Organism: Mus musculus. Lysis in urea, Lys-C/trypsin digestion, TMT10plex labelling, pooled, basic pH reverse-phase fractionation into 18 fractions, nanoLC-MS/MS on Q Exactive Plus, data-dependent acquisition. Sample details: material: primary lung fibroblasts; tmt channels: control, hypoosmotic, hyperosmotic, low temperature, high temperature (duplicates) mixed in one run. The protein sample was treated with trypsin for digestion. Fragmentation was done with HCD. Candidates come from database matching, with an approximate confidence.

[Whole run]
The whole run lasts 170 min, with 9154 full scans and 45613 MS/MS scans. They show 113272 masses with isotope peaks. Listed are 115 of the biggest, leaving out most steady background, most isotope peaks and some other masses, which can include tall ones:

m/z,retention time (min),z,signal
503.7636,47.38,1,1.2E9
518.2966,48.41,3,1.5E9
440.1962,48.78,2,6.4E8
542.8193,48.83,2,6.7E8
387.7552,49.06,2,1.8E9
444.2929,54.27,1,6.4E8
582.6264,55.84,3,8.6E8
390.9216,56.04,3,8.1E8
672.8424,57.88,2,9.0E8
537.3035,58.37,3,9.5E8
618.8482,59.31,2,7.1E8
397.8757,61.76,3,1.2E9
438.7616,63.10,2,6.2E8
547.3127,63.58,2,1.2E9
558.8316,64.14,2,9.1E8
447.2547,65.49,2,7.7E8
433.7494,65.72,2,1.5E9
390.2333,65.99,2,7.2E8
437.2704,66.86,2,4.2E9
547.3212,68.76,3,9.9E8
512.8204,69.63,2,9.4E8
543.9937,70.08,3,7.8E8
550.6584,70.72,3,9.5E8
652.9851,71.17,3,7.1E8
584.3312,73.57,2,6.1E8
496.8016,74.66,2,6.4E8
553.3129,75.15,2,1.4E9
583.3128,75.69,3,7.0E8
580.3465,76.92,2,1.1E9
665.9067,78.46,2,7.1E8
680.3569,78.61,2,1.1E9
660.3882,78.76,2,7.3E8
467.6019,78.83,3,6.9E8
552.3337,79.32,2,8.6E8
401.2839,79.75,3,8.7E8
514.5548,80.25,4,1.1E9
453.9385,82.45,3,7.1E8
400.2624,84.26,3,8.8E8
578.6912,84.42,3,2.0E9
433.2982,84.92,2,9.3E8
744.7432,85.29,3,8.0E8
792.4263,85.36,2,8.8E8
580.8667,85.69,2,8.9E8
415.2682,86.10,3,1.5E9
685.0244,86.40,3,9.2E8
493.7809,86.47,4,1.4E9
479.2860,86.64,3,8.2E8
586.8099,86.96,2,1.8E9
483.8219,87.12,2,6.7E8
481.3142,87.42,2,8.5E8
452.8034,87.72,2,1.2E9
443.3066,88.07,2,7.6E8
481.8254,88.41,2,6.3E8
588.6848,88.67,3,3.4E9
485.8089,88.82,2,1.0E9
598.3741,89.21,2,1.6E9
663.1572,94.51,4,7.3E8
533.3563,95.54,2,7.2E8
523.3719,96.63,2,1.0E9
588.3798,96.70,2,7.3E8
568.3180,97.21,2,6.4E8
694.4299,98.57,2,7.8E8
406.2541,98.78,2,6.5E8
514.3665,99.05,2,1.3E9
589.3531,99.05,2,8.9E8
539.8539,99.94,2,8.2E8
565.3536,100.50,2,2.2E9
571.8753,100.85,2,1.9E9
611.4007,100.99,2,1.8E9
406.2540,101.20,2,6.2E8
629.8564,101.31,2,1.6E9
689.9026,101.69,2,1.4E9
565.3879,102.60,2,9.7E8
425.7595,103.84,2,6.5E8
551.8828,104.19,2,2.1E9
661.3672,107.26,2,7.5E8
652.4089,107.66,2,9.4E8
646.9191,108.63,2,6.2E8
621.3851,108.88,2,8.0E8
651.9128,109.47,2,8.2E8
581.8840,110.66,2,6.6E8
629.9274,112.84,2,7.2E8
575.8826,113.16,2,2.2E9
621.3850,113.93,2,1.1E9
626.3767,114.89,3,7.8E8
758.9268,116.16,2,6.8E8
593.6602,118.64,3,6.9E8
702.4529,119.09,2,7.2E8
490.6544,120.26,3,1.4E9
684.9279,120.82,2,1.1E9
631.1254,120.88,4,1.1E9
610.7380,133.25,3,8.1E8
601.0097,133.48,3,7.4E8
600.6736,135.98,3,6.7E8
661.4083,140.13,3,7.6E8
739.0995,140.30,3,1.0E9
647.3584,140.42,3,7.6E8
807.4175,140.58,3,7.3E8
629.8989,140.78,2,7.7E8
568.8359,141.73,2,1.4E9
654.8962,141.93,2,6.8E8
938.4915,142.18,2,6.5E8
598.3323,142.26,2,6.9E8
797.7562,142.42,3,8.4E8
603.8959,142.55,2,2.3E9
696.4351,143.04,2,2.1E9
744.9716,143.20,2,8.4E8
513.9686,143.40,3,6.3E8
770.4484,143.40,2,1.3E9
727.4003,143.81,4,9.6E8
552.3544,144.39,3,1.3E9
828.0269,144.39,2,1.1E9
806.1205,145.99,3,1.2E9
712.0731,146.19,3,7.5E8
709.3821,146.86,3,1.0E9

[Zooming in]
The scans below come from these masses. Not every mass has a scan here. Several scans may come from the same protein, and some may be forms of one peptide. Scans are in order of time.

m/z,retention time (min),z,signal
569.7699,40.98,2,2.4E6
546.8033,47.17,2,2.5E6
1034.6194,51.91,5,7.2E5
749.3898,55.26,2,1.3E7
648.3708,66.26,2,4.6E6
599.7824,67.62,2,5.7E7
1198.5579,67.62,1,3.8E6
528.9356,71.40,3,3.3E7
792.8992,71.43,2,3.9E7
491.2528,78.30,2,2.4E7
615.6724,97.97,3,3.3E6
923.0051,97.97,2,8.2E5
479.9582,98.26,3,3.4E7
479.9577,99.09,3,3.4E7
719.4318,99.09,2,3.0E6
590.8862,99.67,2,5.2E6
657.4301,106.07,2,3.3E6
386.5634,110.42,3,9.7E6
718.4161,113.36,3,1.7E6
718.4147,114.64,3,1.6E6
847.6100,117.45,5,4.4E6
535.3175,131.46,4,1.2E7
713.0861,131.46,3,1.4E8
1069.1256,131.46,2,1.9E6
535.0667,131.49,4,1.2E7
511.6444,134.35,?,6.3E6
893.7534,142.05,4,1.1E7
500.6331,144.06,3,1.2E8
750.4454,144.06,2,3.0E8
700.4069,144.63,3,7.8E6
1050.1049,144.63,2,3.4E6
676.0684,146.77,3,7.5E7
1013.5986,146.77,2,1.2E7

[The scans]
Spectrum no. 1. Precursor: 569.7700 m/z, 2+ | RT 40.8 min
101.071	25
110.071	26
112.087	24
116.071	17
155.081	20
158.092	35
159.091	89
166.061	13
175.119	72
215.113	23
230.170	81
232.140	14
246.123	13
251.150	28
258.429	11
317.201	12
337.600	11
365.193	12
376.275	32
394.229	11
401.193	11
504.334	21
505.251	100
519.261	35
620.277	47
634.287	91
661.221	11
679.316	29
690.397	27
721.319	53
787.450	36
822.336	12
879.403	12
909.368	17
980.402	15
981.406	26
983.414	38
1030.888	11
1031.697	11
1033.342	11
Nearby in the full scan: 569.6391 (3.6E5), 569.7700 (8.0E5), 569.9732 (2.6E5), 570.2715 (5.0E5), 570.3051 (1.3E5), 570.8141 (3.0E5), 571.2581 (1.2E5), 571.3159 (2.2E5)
Possible identities:
  [+229.1629]-SSDDSWGR, probability 99%
Fragment matches: Imm-R-NH3 (112.087), y1-NH3 (158.092), Imm-W (159.091), y1 (175.119), y2-NH3 (215.113), cleaved tag (230.170), y2 (232.140), b1 (317.201), y3-NH3 (401.193), y4 (505.251), b3 (519.261), y5 (620.277), b4 (634.287), b5 (721.319), y7 (822.336)

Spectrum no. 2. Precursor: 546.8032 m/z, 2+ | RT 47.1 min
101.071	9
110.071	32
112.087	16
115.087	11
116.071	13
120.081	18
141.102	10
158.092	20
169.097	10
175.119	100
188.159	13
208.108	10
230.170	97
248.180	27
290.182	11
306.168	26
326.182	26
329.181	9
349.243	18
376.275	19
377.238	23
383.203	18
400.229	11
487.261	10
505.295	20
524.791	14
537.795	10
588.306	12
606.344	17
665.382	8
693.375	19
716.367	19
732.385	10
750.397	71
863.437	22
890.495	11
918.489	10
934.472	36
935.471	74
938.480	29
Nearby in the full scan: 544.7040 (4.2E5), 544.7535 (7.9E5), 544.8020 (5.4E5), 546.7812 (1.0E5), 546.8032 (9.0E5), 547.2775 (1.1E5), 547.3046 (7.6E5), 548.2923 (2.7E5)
Possible identities:
  [+229.1629]-FQTSGPAR, probability 99%
Fragment matches: Imm-Q (101.071), Imm-R-NH3 (112.087), Imm-F (120.081), int PA-CO (141.102), y1-NH3 (158.092), int PA (169.097), y1 (175.119), cleaved tag (230.170), y3-NH3 (326.182), a1 (349.243), b1 (377.238), y4-NH3 (383.203), y4 (400.229), y5 (487.261), b2 (505.295), p-H2O++ (537.795), y6 (588.306), b3 (606.344), a4 (665.382), b4 (693.375), y7 (716.367), b5-H2O (732.385), b5 (750.397), a7 (890.495), b7 (918.489)

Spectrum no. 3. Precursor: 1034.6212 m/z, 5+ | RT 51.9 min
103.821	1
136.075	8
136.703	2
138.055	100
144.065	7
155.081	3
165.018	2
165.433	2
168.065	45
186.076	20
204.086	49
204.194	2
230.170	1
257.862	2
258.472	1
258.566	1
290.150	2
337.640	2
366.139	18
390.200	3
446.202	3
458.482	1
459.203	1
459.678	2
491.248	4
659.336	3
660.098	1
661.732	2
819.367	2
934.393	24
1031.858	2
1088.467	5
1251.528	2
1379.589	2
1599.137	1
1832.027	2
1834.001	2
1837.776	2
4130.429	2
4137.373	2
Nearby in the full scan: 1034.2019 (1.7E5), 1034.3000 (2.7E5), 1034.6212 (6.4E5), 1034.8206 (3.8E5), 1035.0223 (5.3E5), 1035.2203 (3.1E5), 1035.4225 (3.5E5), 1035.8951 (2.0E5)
Possible identities: unknown

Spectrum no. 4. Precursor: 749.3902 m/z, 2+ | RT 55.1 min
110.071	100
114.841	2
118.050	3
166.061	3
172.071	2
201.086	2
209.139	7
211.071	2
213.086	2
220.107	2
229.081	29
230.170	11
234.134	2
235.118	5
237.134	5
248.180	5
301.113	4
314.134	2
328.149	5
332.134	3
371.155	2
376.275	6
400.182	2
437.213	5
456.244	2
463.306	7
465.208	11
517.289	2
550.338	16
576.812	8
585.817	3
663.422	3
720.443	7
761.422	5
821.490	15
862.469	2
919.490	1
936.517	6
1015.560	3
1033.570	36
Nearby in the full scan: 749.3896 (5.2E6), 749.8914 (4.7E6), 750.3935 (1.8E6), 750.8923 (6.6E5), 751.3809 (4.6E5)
Possible identities: not identified

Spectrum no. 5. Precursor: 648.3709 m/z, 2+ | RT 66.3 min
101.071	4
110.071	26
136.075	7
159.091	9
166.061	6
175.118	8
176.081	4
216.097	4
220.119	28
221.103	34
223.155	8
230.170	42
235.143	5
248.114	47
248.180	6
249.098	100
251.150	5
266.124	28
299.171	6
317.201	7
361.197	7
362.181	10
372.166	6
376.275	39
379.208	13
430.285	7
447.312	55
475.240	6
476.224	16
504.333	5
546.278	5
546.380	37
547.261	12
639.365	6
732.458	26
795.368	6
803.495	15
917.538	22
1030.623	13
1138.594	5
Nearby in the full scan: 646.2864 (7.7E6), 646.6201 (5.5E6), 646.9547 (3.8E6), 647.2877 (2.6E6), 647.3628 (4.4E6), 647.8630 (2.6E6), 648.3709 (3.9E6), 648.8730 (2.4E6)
Possible identities:
  QHINAWVAK[+229.1629], probability 99%
Fragment matches: a1 (101.071), Imm-H (110.071), Imm-W (159.091), int HI-CO (223.155), cleaved tag (230.170), b2-H2O (248.114), b2-NH3 (249.098), int HI (251.150), b2 (266.124), int INA (299.171), b3-H2O (361.197), b3-NH3 (362.181), int NAW (372.166), y1 (376.275), b3 (379.208), y2-NH3 (430.285), y2 (447.312), b4-H2O (475.240), b4-NH3 (476.224), b5-H2O (546.278), y3 (546.380), b5-NH3 (547.261), p-H2O++ (639.365), y4 (732.458), y5 (803.495), y6 (917.538), y7 (1030.623)

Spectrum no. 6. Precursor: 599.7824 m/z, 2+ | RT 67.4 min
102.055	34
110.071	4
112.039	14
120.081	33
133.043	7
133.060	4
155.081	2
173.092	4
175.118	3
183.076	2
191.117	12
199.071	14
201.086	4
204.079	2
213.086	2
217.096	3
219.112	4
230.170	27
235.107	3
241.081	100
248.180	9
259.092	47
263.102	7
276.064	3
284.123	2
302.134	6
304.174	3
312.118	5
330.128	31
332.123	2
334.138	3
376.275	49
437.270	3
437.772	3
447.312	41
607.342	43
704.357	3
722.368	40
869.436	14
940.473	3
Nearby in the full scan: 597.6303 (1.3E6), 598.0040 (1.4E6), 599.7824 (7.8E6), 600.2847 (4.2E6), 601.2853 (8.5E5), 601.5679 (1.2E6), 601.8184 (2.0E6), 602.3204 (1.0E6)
Possible identities:
  [+42.0106]-SEAFDC[+57.0215]AK[+229.1629], probability 99%
Fragment matches: a1 (102.055), Imm-F (120.081), Imm-C(cam) (133.043), int EA-CO (173.092), int EA-H2O (183.076), int AF-CO (191.117), int EA (201.086), int AF (219.112), cleaved tag (230.170), int FD-CO (235.107), b2-H2O (241.081), b2 (259.092), int FD (263.102), int DC[+57.0215] (276.064), a3 (302.134), b3-H2O (312.118), b3 (330.128), int AFD (334.138), y1 (376.275), y2 (447.312), y3 (607.342), y4-H2O (704.357), y4 (722.368), y5 (869.436), y6 (940.473)

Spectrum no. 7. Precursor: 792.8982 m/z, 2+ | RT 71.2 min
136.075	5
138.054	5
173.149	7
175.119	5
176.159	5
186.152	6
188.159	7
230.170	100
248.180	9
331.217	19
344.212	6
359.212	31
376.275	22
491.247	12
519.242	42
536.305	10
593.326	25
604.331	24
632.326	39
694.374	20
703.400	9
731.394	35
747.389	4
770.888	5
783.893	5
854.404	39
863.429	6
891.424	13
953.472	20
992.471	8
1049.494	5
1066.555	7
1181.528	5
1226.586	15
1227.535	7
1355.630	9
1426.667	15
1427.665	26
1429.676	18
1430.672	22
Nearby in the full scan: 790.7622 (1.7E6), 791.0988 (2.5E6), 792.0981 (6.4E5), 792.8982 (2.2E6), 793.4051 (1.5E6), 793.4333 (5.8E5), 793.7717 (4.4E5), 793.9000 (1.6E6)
Possible identities:
  [+229.1629]-EC[+57.0215]LVC[+57.0215]TGC[+57.0215]K[+229.1629], probability 99%
Fragment matches: cleaved tag (230.170), a1 (331.217), b1 (359.212), y1 (376.275), a2 (491.247), b2 (519.242), y2 (536.305), y3 (593.326), a3 (604.331), b3 (632.326), y4 (694.374), a4 (703.400), b4 (731.394), p-H2O++ (783.893), y5 (854.404), a5 (863.429), b5 (891.424), y6 (953.472), b6 (992.471), b7 (1049.494), y7 (1066.555), y8 (1226.586)

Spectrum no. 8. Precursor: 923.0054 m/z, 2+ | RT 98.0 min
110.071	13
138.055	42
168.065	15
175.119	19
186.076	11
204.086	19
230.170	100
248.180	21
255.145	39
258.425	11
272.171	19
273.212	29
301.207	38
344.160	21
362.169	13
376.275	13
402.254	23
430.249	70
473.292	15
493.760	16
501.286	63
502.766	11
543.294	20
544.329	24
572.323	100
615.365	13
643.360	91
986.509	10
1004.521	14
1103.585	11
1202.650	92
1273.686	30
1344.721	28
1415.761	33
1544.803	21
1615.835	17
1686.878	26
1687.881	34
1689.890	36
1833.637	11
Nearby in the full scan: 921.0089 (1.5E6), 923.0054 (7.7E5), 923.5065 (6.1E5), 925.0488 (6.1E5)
Possible identities:
  [+229.1629]-AEAAAPYTVLAQSAPR, probability 99%
Fragment matches: y1 (175.119), cleaved tag (230.170), y2-NH3 (255.145), y2 (272.171), a1 (273.212), b1 (301.207), int PYT-H2O (344.160), int PYT (362.169), a2 (402.254), b2 (430.249), a3 (473.292), b3 (501.286), a4 (544.329), b4 (572.323), a5 (615.365), b5 (643.360), b8-H2O (986.509), b8 (1004.521), b9 (1103.585), y11 (1202.650), y12 (1273.686), y13 (1344.721), b12 (1415.761), y15 (1544.803)

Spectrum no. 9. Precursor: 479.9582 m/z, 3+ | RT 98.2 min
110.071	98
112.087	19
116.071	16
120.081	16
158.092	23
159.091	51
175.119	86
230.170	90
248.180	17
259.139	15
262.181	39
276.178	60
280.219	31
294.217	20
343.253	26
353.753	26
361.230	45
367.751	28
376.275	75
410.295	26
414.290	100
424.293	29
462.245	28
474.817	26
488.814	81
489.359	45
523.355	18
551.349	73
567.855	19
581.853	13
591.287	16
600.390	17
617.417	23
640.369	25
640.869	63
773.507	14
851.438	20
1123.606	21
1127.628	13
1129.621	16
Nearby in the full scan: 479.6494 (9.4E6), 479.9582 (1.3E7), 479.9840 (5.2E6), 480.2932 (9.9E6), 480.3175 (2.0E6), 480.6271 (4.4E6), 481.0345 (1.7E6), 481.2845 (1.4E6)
Possible identities:
  [+229.1629]-K[+229.1629]FIEWTR, probability 99%
Fragment matches: Imm-R-NH3 (112.087), Imm-F (120.081), y1-NH3 (158.092), Imm-W (159.091), y1 (175.119), cleaved tag (230.170), y2-NH3 (259.139), b1++ (294.217), b2++ (367.751), b3++ (424.293), y3 (462.245), b4++ (488.814), b5++ (581.853), y4 (591.287), y6 (851.438)

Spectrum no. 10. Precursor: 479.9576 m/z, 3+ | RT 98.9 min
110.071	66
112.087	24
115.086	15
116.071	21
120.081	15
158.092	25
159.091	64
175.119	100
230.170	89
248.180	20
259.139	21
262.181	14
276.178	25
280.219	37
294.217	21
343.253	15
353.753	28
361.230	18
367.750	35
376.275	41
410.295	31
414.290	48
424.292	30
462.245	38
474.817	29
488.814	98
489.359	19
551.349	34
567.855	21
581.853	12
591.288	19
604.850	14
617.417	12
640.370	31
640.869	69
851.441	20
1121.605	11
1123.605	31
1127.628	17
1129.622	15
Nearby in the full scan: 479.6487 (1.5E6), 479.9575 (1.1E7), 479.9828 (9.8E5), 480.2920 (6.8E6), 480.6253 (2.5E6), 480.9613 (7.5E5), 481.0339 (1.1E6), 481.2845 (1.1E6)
The same precursor as scan 9. The peaks in common include that scan's b2++, b3++, b4++, b5++, y1, y3, y4 and y6.
Possible identities:
  [+229.1629]-K[+229.1629]FIEWTR, probability 99%
Fragment matches: Imm-R-NH3 (112.087), Imm-F (120.081), y1-NH3 (158.092), Imm-W (159.091), y1 (175.119), cleaved tag (230.170), y2-NH3 (259.139), b1++ (294.217), b2++ (367.750), b3++ (424.292), y3 (462.245), b4++ (488.814), b5++ (581.853), y4 (591.288), y6 (851.441)

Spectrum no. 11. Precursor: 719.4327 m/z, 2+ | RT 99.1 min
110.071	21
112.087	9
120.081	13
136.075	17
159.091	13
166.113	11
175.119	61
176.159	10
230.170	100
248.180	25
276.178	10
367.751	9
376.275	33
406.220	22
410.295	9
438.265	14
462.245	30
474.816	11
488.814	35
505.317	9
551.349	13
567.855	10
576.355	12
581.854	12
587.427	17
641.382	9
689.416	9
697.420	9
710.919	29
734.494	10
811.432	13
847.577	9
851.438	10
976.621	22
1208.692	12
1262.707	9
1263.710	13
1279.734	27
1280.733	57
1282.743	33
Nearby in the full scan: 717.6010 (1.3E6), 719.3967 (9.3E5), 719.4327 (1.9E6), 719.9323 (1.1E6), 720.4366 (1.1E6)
The same neutral mass as scan 10, in a different charge state and at about the same time. The peaks in common include that scan's b4++, b5++, y1, y3 and y6.
Possible identities:
  [+229.1629]-K[+229.1629]FIEWTR, probability 99%
Fragment matches: Imm-R-NH3 (112.087), Imm-F (120.081), Imm-W (159.091), y1 (175.119), cleaved tag (230.170), y3 (462.245), b4++ (488.814), b5++ (581.854), b1 (587.427), p-NH3++ (710.919), b2 (734.494), b3 (847.577), y6 (851.438), b4 (976.621)

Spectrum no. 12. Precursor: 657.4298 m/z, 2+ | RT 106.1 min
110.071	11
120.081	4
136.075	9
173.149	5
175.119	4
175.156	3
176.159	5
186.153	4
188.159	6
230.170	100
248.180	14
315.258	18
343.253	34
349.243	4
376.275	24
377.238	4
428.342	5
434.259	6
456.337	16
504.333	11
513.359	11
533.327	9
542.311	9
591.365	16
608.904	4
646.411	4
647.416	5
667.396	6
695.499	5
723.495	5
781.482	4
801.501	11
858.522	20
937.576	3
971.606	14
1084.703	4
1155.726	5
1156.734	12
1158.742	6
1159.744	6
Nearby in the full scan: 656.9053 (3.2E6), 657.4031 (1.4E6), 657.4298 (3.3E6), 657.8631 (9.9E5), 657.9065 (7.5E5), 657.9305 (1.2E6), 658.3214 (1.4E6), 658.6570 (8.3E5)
Possible identities:
  [+229.1629]-LLGPISQK[+229.1629], probability 99%
Fragment matches: cleaved tag (230.170), a1 (315.258), b1 (343.253), y1 (376.275), a2 (428.342), b2 (456.337), y2 (504.333), b3 (513.359), y3 (591.365), a5 (695.499), b5 (723.495), y5 (801.501), y6 (858.522), y7 (971.606)

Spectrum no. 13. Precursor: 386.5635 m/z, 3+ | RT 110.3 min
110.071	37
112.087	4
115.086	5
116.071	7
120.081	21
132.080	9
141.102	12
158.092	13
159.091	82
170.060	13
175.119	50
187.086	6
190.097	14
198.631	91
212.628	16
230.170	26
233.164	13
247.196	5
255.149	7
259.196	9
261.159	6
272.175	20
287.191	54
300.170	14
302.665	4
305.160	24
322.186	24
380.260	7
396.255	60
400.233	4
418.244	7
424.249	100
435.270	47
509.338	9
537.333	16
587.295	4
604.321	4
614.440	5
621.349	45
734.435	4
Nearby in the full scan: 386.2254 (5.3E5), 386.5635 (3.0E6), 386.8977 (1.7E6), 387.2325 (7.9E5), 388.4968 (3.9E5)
Possible identities:
  [+229.1629]-GHLWLFR, probability 99%
Fragment matches: Imm-H (110.071), Imm-R-NH3 (112.087), Imm-F (120.081), y1-NH3 (158.092), Imm-W (159.091), y1 (175.119), b2++ (212.628), cleaved tag (230.170), int LF-CO (233.164), a1 (259.196), int LF (261.159), int LW-CO (272.175), b1 (287.191), int LW (300.170), y4-NH3++ (302.665), y2-NH3 (305.160), y2 (322.186), a2 (396.255), y3-NH3 (418.244), b2 (424.249), y3 (435.270), a3 (509.338), b3 (537.333), y4-NH3 (604.321), y4 (621.349), y5 (734.435)

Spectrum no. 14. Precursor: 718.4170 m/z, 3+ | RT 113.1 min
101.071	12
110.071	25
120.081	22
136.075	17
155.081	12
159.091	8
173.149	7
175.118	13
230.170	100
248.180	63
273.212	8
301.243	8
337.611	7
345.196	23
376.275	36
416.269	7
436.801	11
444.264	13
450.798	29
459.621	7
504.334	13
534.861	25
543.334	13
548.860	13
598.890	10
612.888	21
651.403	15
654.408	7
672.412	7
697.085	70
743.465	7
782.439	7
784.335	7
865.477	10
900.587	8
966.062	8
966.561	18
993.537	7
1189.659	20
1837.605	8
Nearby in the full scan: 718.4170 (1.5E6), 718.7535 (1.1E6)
Possible identities:
  [+229.1629]-DVVK[+229.1629]PVQM[+15.9949]MFQK[+229.1629], probability 95%
Fragment matches: Imm-Q (101.071), Imm-F (120.081), cleaved tag (230.170), b1 (345.196), y1 (376.275), a2 (416.269), b2 (444.264), b4++ (450.798), y2 (504.334), b3 (543.334), b6++ (548.860), b7++ (612.888), y3 (651.403), p-CH4SO+++ (697.085), y4 (782.439), y5-CH4SO (865.477), b4 (900.587), y6-CH4SO (993.537), y8-CH4SO (1189.659)

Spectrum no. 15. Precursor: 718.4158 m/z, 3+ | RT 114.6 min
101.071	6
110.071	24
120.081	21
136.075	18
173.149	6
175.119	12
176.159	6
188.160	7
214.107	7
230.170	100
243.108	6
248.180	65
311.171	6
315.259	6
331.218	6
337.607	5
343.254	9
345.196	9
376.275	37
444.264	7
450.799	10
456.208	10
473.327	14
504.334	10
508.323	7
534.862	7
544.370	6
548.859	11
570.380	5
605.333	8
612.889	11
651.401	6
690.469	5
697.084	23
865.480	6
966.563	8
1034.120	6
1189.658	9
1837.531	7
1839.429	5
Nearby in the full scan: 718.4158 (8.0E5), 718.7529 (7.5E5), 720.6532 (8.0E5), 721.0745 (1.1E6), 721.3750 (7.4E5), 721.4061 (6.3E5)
Same precursor as scan 14. A modification may sit on another residue here, which would move the fragments between the two sites. The peaks in common include scan 14's b1, b2, b4++, b6++, b7++, y1, y2 and y3.
Possible identities:
  [+229.1629]-DVVK[+229.1629]PVQMM[+15.9949]FQK[+229.1629], probability 55%
  [+229.1629]-DVVK[+229.1629]PVQM[+15.9949]MFQK[+229.1629], probability 40%
Too few site-determining ions to place the modification firmly.
Fragment matches (top candidate): Imm-Q (101.071), Imm-F (120.081), cleaved tag (230.170), b1 (345.196), y1 (376.275), b2 (444.264), b4++ (450.799), y2 (504.334), b6++ (548.859), b7++ (612.889), y3 (651.401), p-CH4SO+++ (697.084), y5-CH4SO (865.480), y8-CH4SO (1189.658)

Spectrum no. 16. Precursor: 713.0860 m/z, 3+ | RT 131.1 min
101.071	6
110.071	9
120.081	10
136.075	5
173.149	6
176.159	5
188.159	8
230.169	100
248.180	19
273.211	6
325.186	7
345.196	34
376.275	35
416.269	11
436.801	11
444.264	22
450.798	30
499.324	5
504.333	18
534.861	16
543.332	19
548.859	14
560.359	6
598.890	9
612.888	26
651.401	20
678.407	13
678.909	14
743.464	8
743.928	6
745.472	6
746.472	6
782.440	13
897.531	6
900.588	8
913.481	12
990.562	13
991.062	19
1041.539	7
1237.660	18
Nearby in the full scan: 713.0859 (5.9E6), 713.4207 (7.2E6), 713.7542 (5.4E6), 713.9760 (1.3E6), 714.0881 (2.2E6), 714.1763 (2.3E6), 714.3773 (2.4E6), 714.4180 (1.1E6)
Against scan 14, this peptide measures about 15.99 Da lighter. Shared peaks include scan 14's b4, b4++, b6++, b7++, y1, y2, y3 and y4.
Possible identities:
  [+229.1629]-DVVK[+229.1629]PVQMMFQK[+229.1629], probability 99%
Fragment matches: Imm-Q (101.071), Imm-F (120.081), cleaved tag (230.169), int PVQ (325.186), b1 (345.196), y1 (376.275), a2 (416.269), b2 (444.264), b4++ (450.798), b5++ (499.324), y2 (504.333), b3 (543.332), b6++ (548.859), b7++ (612.888), y3 (651.401), b8++ (678.407), b8++ isotope (678.909), b9++ (743.928), y4 (782.440), b4 (900.588), y5 (913.481), y6 (1041.539), y8 (1237.660)

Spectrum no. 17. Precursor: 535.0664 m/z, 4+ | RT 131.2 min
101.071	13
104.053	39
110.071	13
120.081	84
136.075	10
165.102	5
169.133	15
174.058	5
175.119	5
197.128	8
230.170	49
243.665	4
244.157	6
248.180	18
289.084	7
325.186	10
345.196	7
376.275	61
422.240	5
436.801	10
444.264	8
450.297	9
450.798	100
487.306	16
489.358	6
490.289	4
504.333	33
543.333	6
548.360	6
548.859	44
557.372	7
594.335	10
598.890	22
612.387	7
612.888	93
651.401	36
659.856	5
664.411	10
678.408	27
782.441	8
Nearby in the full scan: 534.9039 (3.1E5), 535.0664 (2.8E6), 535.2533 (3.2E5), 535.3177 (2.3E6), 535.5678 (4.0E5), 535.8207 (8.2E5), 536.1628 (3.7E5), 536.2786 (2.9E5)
The same neutral mass as scan 16, at another charge and at about the same time. The peaks in common include scan 16's b4++, b6++, b7++, b8++, y1, y2, y3 and y4.
Possible identities:
  [+229.1629]-DVVK[+229.1629]PVQMMFQK[+229.1629], probability 99%
Fragment matches: Imm-Q (101.071), Imm-M (104.053), Imm-F (120.081), int PV-CO (169.133), int PV (197.128), cleaved tag (230.170), y2-NH3++ (244.157), int PVQ (325.186), b1 (345.196), y1 (376.275), b2 (444.264), b4++ (450.798), y2-NH3 (487.306), y2 (504.333), b3 (543.333), b6++ (548.859), b7++ (612.888), y3 (651.401), b8++ (678.408), y4 (782.441)

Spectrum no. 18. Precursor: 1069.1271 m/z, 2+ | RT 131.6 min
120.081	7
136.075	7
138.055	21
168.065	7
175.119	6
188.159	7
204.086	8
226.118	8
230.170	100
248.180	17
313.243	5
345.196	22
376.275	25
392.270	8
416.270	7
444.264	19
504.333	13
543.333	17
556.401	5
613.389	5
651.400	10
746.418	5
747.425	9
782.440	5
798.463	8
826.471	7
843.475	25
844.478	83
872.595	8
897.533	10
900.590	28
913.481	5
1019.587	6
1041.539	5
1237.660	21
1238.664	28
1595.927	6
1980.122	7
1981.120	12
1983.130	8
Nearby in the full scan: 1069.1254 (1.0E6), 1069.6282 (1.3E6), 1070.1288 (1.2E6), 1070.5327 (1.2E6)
Same neutral mass as scan 17, at another charge and at about the same time. The peaks in common include scan 17's b1, b2, b3, y1, y2, y3 and y4.
Possible identities:
  [+229.1629]-DVVK[+229.1629]PVQMMFQK[+229.1629], probability 99%
Fragment matches: Imm-F (120.081), cleaved tag (230.170), b1 (345.196), y1 (376.275), a2 (416.270), b2 (444.264), y2 (504.333), b3 (543.333), int VVK[+229.1629] (556.401), y3 (651.400), y4 (782.440), a4 (872.595), b4 (900.590), y5 (913.481), y6 (1041.539), y8 (1237.660), y8 isotope (1238.664)

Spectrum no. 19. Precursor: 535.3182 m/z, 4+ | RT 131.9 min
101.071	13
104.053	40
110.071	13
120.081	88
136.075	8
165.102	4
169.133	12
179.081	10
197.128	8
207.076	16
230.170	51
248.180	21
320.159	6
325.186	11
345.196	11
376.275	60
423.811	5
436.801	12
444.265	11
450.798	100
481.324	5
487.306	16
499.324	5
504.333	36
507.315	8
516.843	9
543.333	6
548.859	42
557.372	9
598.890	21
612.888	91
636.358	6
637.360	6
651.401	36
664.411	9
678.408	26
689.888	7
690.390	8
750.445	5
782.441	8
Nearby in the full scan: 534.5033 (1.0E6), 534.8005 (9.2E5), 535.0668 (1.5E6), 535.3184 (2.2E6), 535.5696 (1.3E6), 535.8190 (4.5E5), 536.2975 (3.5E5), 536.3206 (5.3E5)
Possible identities:
  [+229.1629]-DVVK[+229.1629]PVQMMFQK[+229.1629] via the M+1 peak, probability 99%
Fragment matches: Imm-Q (101.071), Imm-M (104.053), Imm-F (120.081), int PV-CO (169.133), int PV (197.128), cleaved tag (230.170), int PVQ (325.186), b1 (345.196), y1 (376.275), b2 (444.265), b4++ (450.798), y2-NH3 (487.306), b5++ (499.324), y2 (504.333), b3 (543.333), b6++ (548.859), b7++ (612.888), y3 (651.401), b8++ (678.408), y4 (782.441)

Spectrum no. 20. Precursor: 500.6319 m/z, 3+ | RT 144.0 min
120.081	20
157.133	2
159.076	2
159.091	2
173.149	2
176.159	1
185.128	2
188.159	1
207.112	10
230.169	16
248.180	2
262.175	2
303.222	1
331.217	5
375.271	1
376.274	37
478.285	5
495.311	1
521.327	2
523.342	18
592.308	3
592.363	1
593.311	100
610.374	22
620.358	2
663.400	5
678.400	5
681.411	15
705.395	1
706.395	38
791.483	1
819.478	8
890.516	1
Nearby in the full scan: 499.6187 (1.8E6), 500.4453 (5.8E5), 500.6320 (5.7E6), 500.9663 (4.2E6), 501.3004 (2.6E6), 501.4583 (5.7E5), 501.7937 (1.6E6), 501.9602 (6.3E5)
Possible identities:
  [+229.1629]-TFDILASFK[+229.1629], probability 99%
Fragment matches: Imm-F (120.081), int LA-CO (157.133), int AS (159.076), int LA (185.128), cleaved tag (230.169), y2++ (262.175), a1 (303.222), b1 (331.217), y1 (376.274), b2 (478.285), y2 (523.342), y3-H2O (592.363), b3 (593.311), y3 (610.374), y4-H2O (663.400), a4 (678.400), y4 (681.411), b4 (706.395), a5 (791.483), b5 (819.478), b6 (890.516)

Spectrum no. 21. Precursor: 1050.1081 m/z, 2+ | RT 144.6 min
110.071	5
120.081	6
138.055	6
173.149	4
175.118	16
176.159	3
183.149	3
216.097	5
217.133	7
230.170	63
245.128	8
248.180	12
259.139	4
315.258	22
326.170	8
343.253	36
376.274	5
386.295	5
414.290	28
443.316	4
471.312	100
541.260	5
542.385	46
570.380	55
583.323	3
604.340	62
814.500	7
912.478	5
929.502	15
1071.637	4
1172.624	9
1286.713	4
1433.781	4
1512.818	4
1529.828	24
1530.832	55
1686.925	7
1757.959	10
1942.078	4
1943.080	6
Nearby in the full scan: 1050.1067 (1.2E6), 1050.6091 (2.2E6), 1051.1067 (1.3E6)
Possible identities:
  [+229.1629]-LAGVPFLGSVPLDSQLTR, probability 99%
Fragment matches: Imm-F (120.081), y1 (175.118), int SQ (216.097), int PF-CO (217.133), cleaved tag (230.170), int PF (245.128), y2-NH3 (259.139), a1 (315.258), int PLD (326.170), b1 (343.253), a2 (386.295), b2 (414.290), a3 (443.316), b3 (471.312), int PLDSQ (541.260), a4 (542.385), b4 (570.380), y5 (604.340), b6 (814.500), y8-NH3 (912.478), y8 (929.502), b9 (1071.637), y11 (1172.624), y14 (1529.828)

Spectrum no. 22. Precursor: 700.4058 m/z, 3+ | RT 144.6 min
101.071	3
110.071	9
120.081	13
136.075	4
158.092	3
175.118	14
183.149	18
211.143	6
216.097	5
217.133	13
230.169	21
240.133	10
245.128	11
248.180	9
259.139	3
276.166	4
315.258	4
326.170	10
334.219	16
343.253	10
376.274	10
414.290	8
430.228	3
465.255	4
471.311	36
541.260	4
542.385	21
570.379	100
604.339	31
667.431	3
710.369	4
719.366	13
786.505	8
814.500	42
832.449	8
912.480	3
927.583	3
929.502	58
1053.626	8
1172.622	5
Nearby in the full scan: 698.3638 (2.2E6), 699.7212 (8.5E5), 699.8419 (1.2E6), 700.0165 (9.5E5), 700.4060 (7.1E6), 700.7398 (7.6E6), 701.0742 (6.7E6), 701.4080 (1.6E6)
The same neutral mass as scan 21, in a different charge state and at about the same time. Recurring here: that scan's b2, b3, b4, b6, y1, y5, y8 and y11.
Possible identities:
  [+229.1629]-LAGVPFLGSVPLDSQLTR, probability 99%
Fragment matches: Imm-Q (101.071), Imm-F (120.081), y1-NH3 (158.092), y1 (175.118), int PL-CO (183.149), int PL (211.143), int SQ (216.097), int PF-CO (217.133), cleaved tag (230.169), int PF (245.128), y2-NH3 (259.139), y2 (276.166), a1 (315.258), int PLD (326.170), b1 (343.253), b2 (414.290), int SQLT (430.228), y8++ (465.255), b3 (471.311), int PLDSQ (541.260), a4 (542.385), b4 (570.379), y5 (604.339), b5 (667.431), y6 (719.366), a6 (786.505), b6 (814.500), y7 (832.449), y8-NH3 (912.480), b7 (927.583), y8 (929.502), b9-H2O (1053.626), y11 (1172.622)

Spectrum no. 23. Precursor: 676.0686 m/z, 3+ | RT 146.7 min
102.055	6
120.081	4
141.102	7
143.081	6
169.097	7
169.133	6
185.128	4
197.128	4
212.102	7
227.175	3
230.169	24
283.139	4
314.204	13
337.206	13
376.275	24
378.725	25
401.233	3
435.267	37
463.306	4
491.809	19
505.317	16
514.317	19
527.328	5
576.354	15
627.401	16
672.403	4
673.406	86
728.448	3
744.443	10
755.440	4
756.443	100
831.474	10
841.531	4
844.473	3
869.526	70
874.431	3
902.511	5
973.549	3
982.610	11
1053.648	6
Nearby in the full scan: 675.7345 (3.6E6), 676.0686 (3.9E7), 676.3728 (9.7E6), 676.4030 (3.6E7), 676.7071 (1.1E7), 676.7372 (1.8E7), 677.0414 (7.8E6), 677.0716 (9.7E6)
Possible identities:
  [+229.1629]-GNLLELLAAASAPAEK[+229.1629], probability 99%
Fragment matches: Imm-E (102.055), int AP-CO (141.102), int AA (143.081), int AP (169.097), int LA (185.128), int LL (227.175), cleaved tag (230.169), y4++ (337.206), y1 (376.275), b2 (401.233), y2 (505.317), b3 (514.317), y3 (576.354), b4 (627.401), y4 (673.406), a5 (728.448), y5 (744.443), b5 (756.443), y6 (831.474), a6 (841.531), b6 (869.526), y7 (902.511), y8 (973.549), b7 (982.610), b8 (1053.648)

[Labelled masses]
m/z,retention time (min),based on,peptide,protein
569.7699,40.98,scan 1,[+229.1629]-SSDDSWGR,Rab11fip5
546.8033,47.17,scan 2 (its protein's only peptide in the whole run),[+229.1629]-FQTSGPAR,Cyp2s1 (rests on one peptide)
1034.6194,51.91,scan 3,unknown,-
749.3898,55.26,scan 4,unknown,-
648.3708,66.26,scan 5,QHINAWVAK[+229.1629],Serpinb6b
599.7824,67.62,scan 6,[+42.0106]-SEAFDC[+57.0215]AK[+229.1629],Fhl3
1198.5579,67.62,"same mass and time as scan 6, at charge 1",[+42.0106]-SEAFDC[+57.0215]AK[+229.1629],Fhl3
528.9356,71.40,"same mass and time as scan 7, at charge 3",[+229.1629]-EC[+57.0215]LVC[+57.0215]TGC[+57.0215]K[+229.1629],Fhl3
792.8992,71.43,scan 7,[+229.1629]-EC[+57.0215]LVC[+57.0215]TGC[+57.0215]K[+229.1629],Fhl3
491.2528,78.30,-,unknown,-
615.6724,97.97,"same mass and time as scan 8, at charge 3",[+229.1629]-AEAAAPYTVLAQSAPR,Ltbp4
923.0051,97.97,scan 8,[+229.1629]-AEAAAPYTVLAQSAPR,Ltbp4
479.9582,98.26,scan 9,[+229.1629]-K[+229.1629]FIEWTR,Serpinb6b
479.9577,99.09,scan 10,[+229.1629]-K[+229.1629]FIEWTR,Serpinb6b
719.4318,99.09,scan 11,[+229.1629]-K[+229.1629]FIEWTR,Serpinb6b
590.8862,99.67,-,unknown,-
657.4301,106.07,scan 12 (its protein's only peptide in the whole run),[+229.1629]-LLGPISQK[+229.1629],Hdac5 (rests on one peptide)
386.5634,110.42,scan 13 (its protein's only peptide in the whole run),[+229.1629]-GHLWLFR,Vhl (rests on one peptide)
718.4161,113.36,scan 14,[+229.1629]-DVVK[+229.1629]PVQM[+15.9949]MFQK[+229.1629],Serpinb6b
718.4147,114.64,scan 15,[+229.1629]-DVVK[+229.1629]PVQMM[+15.9949]FQK[+229.1629] (site uncertain),Serpinb6b
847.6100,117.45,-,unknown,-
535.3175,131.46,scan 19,[+229.1629]-DVVK[+229.1629]PVQMMFQK[+229.1629] via the M+1 peak,Serpinb6b
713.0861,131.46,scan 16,[+229.1629]-DVVK[+229.1629]PVQMMFQK[+229.1629],Serpinb6b
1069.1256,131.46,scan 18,[+229.1629]-DVVK[+229.1629]PVQMMFQK[+229.1629],Serpinb6b
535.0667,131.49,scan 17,[+229.1629]-DVVK[+229.1629]PVQMMFQK[+229.1629],Serpinb6b
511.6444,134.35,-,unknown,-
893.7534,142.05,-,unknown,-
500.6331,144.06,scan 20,[+229.1629]-TFDILASFK[+229.1629],Serpinb6b
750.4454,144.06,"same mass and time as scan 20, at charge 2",[+229.1629]-TFDILASFK[+229.1629],Serpinb6b
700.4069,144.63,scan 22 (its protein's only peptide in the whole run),[+229.1629]-LAGVPFLGSVPLDSQLTR,Nubp2 (rests on one peptide)
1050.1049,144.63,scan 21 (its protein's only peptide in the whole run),[+229.1629]-LAGVPFLGSVPLDSQLTR,Nubp2 (rests on one peptide)
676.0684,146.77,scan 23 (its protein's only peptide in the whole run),[+229.1629]-GNLLELLAAASAPAEK[+229.1629],Vwa1 (rests on one peptide)
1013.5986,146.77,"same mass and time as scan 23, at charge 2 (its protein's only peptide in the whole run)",[+229.1629]-GNLLELLAAASAPAEK[+229.1629],Vwa1 (rests on one peptide)

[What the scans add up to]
- Scans 5, 9, 10, 11, 14, 15, 16, 17, 18, 19 and 20: 4 peptides of NK13 (Serpinb6b, O08804). These scans cover residues 101-109, 134-142, 194-205 and 254-260 of its 377 residues.
- Scans 6 and 7: 2 peptides of Four and a half LIM domains protein 3 (Fhl3, Q9R059). These scans cover residues 2-9 and 184-192 of its 289 residues.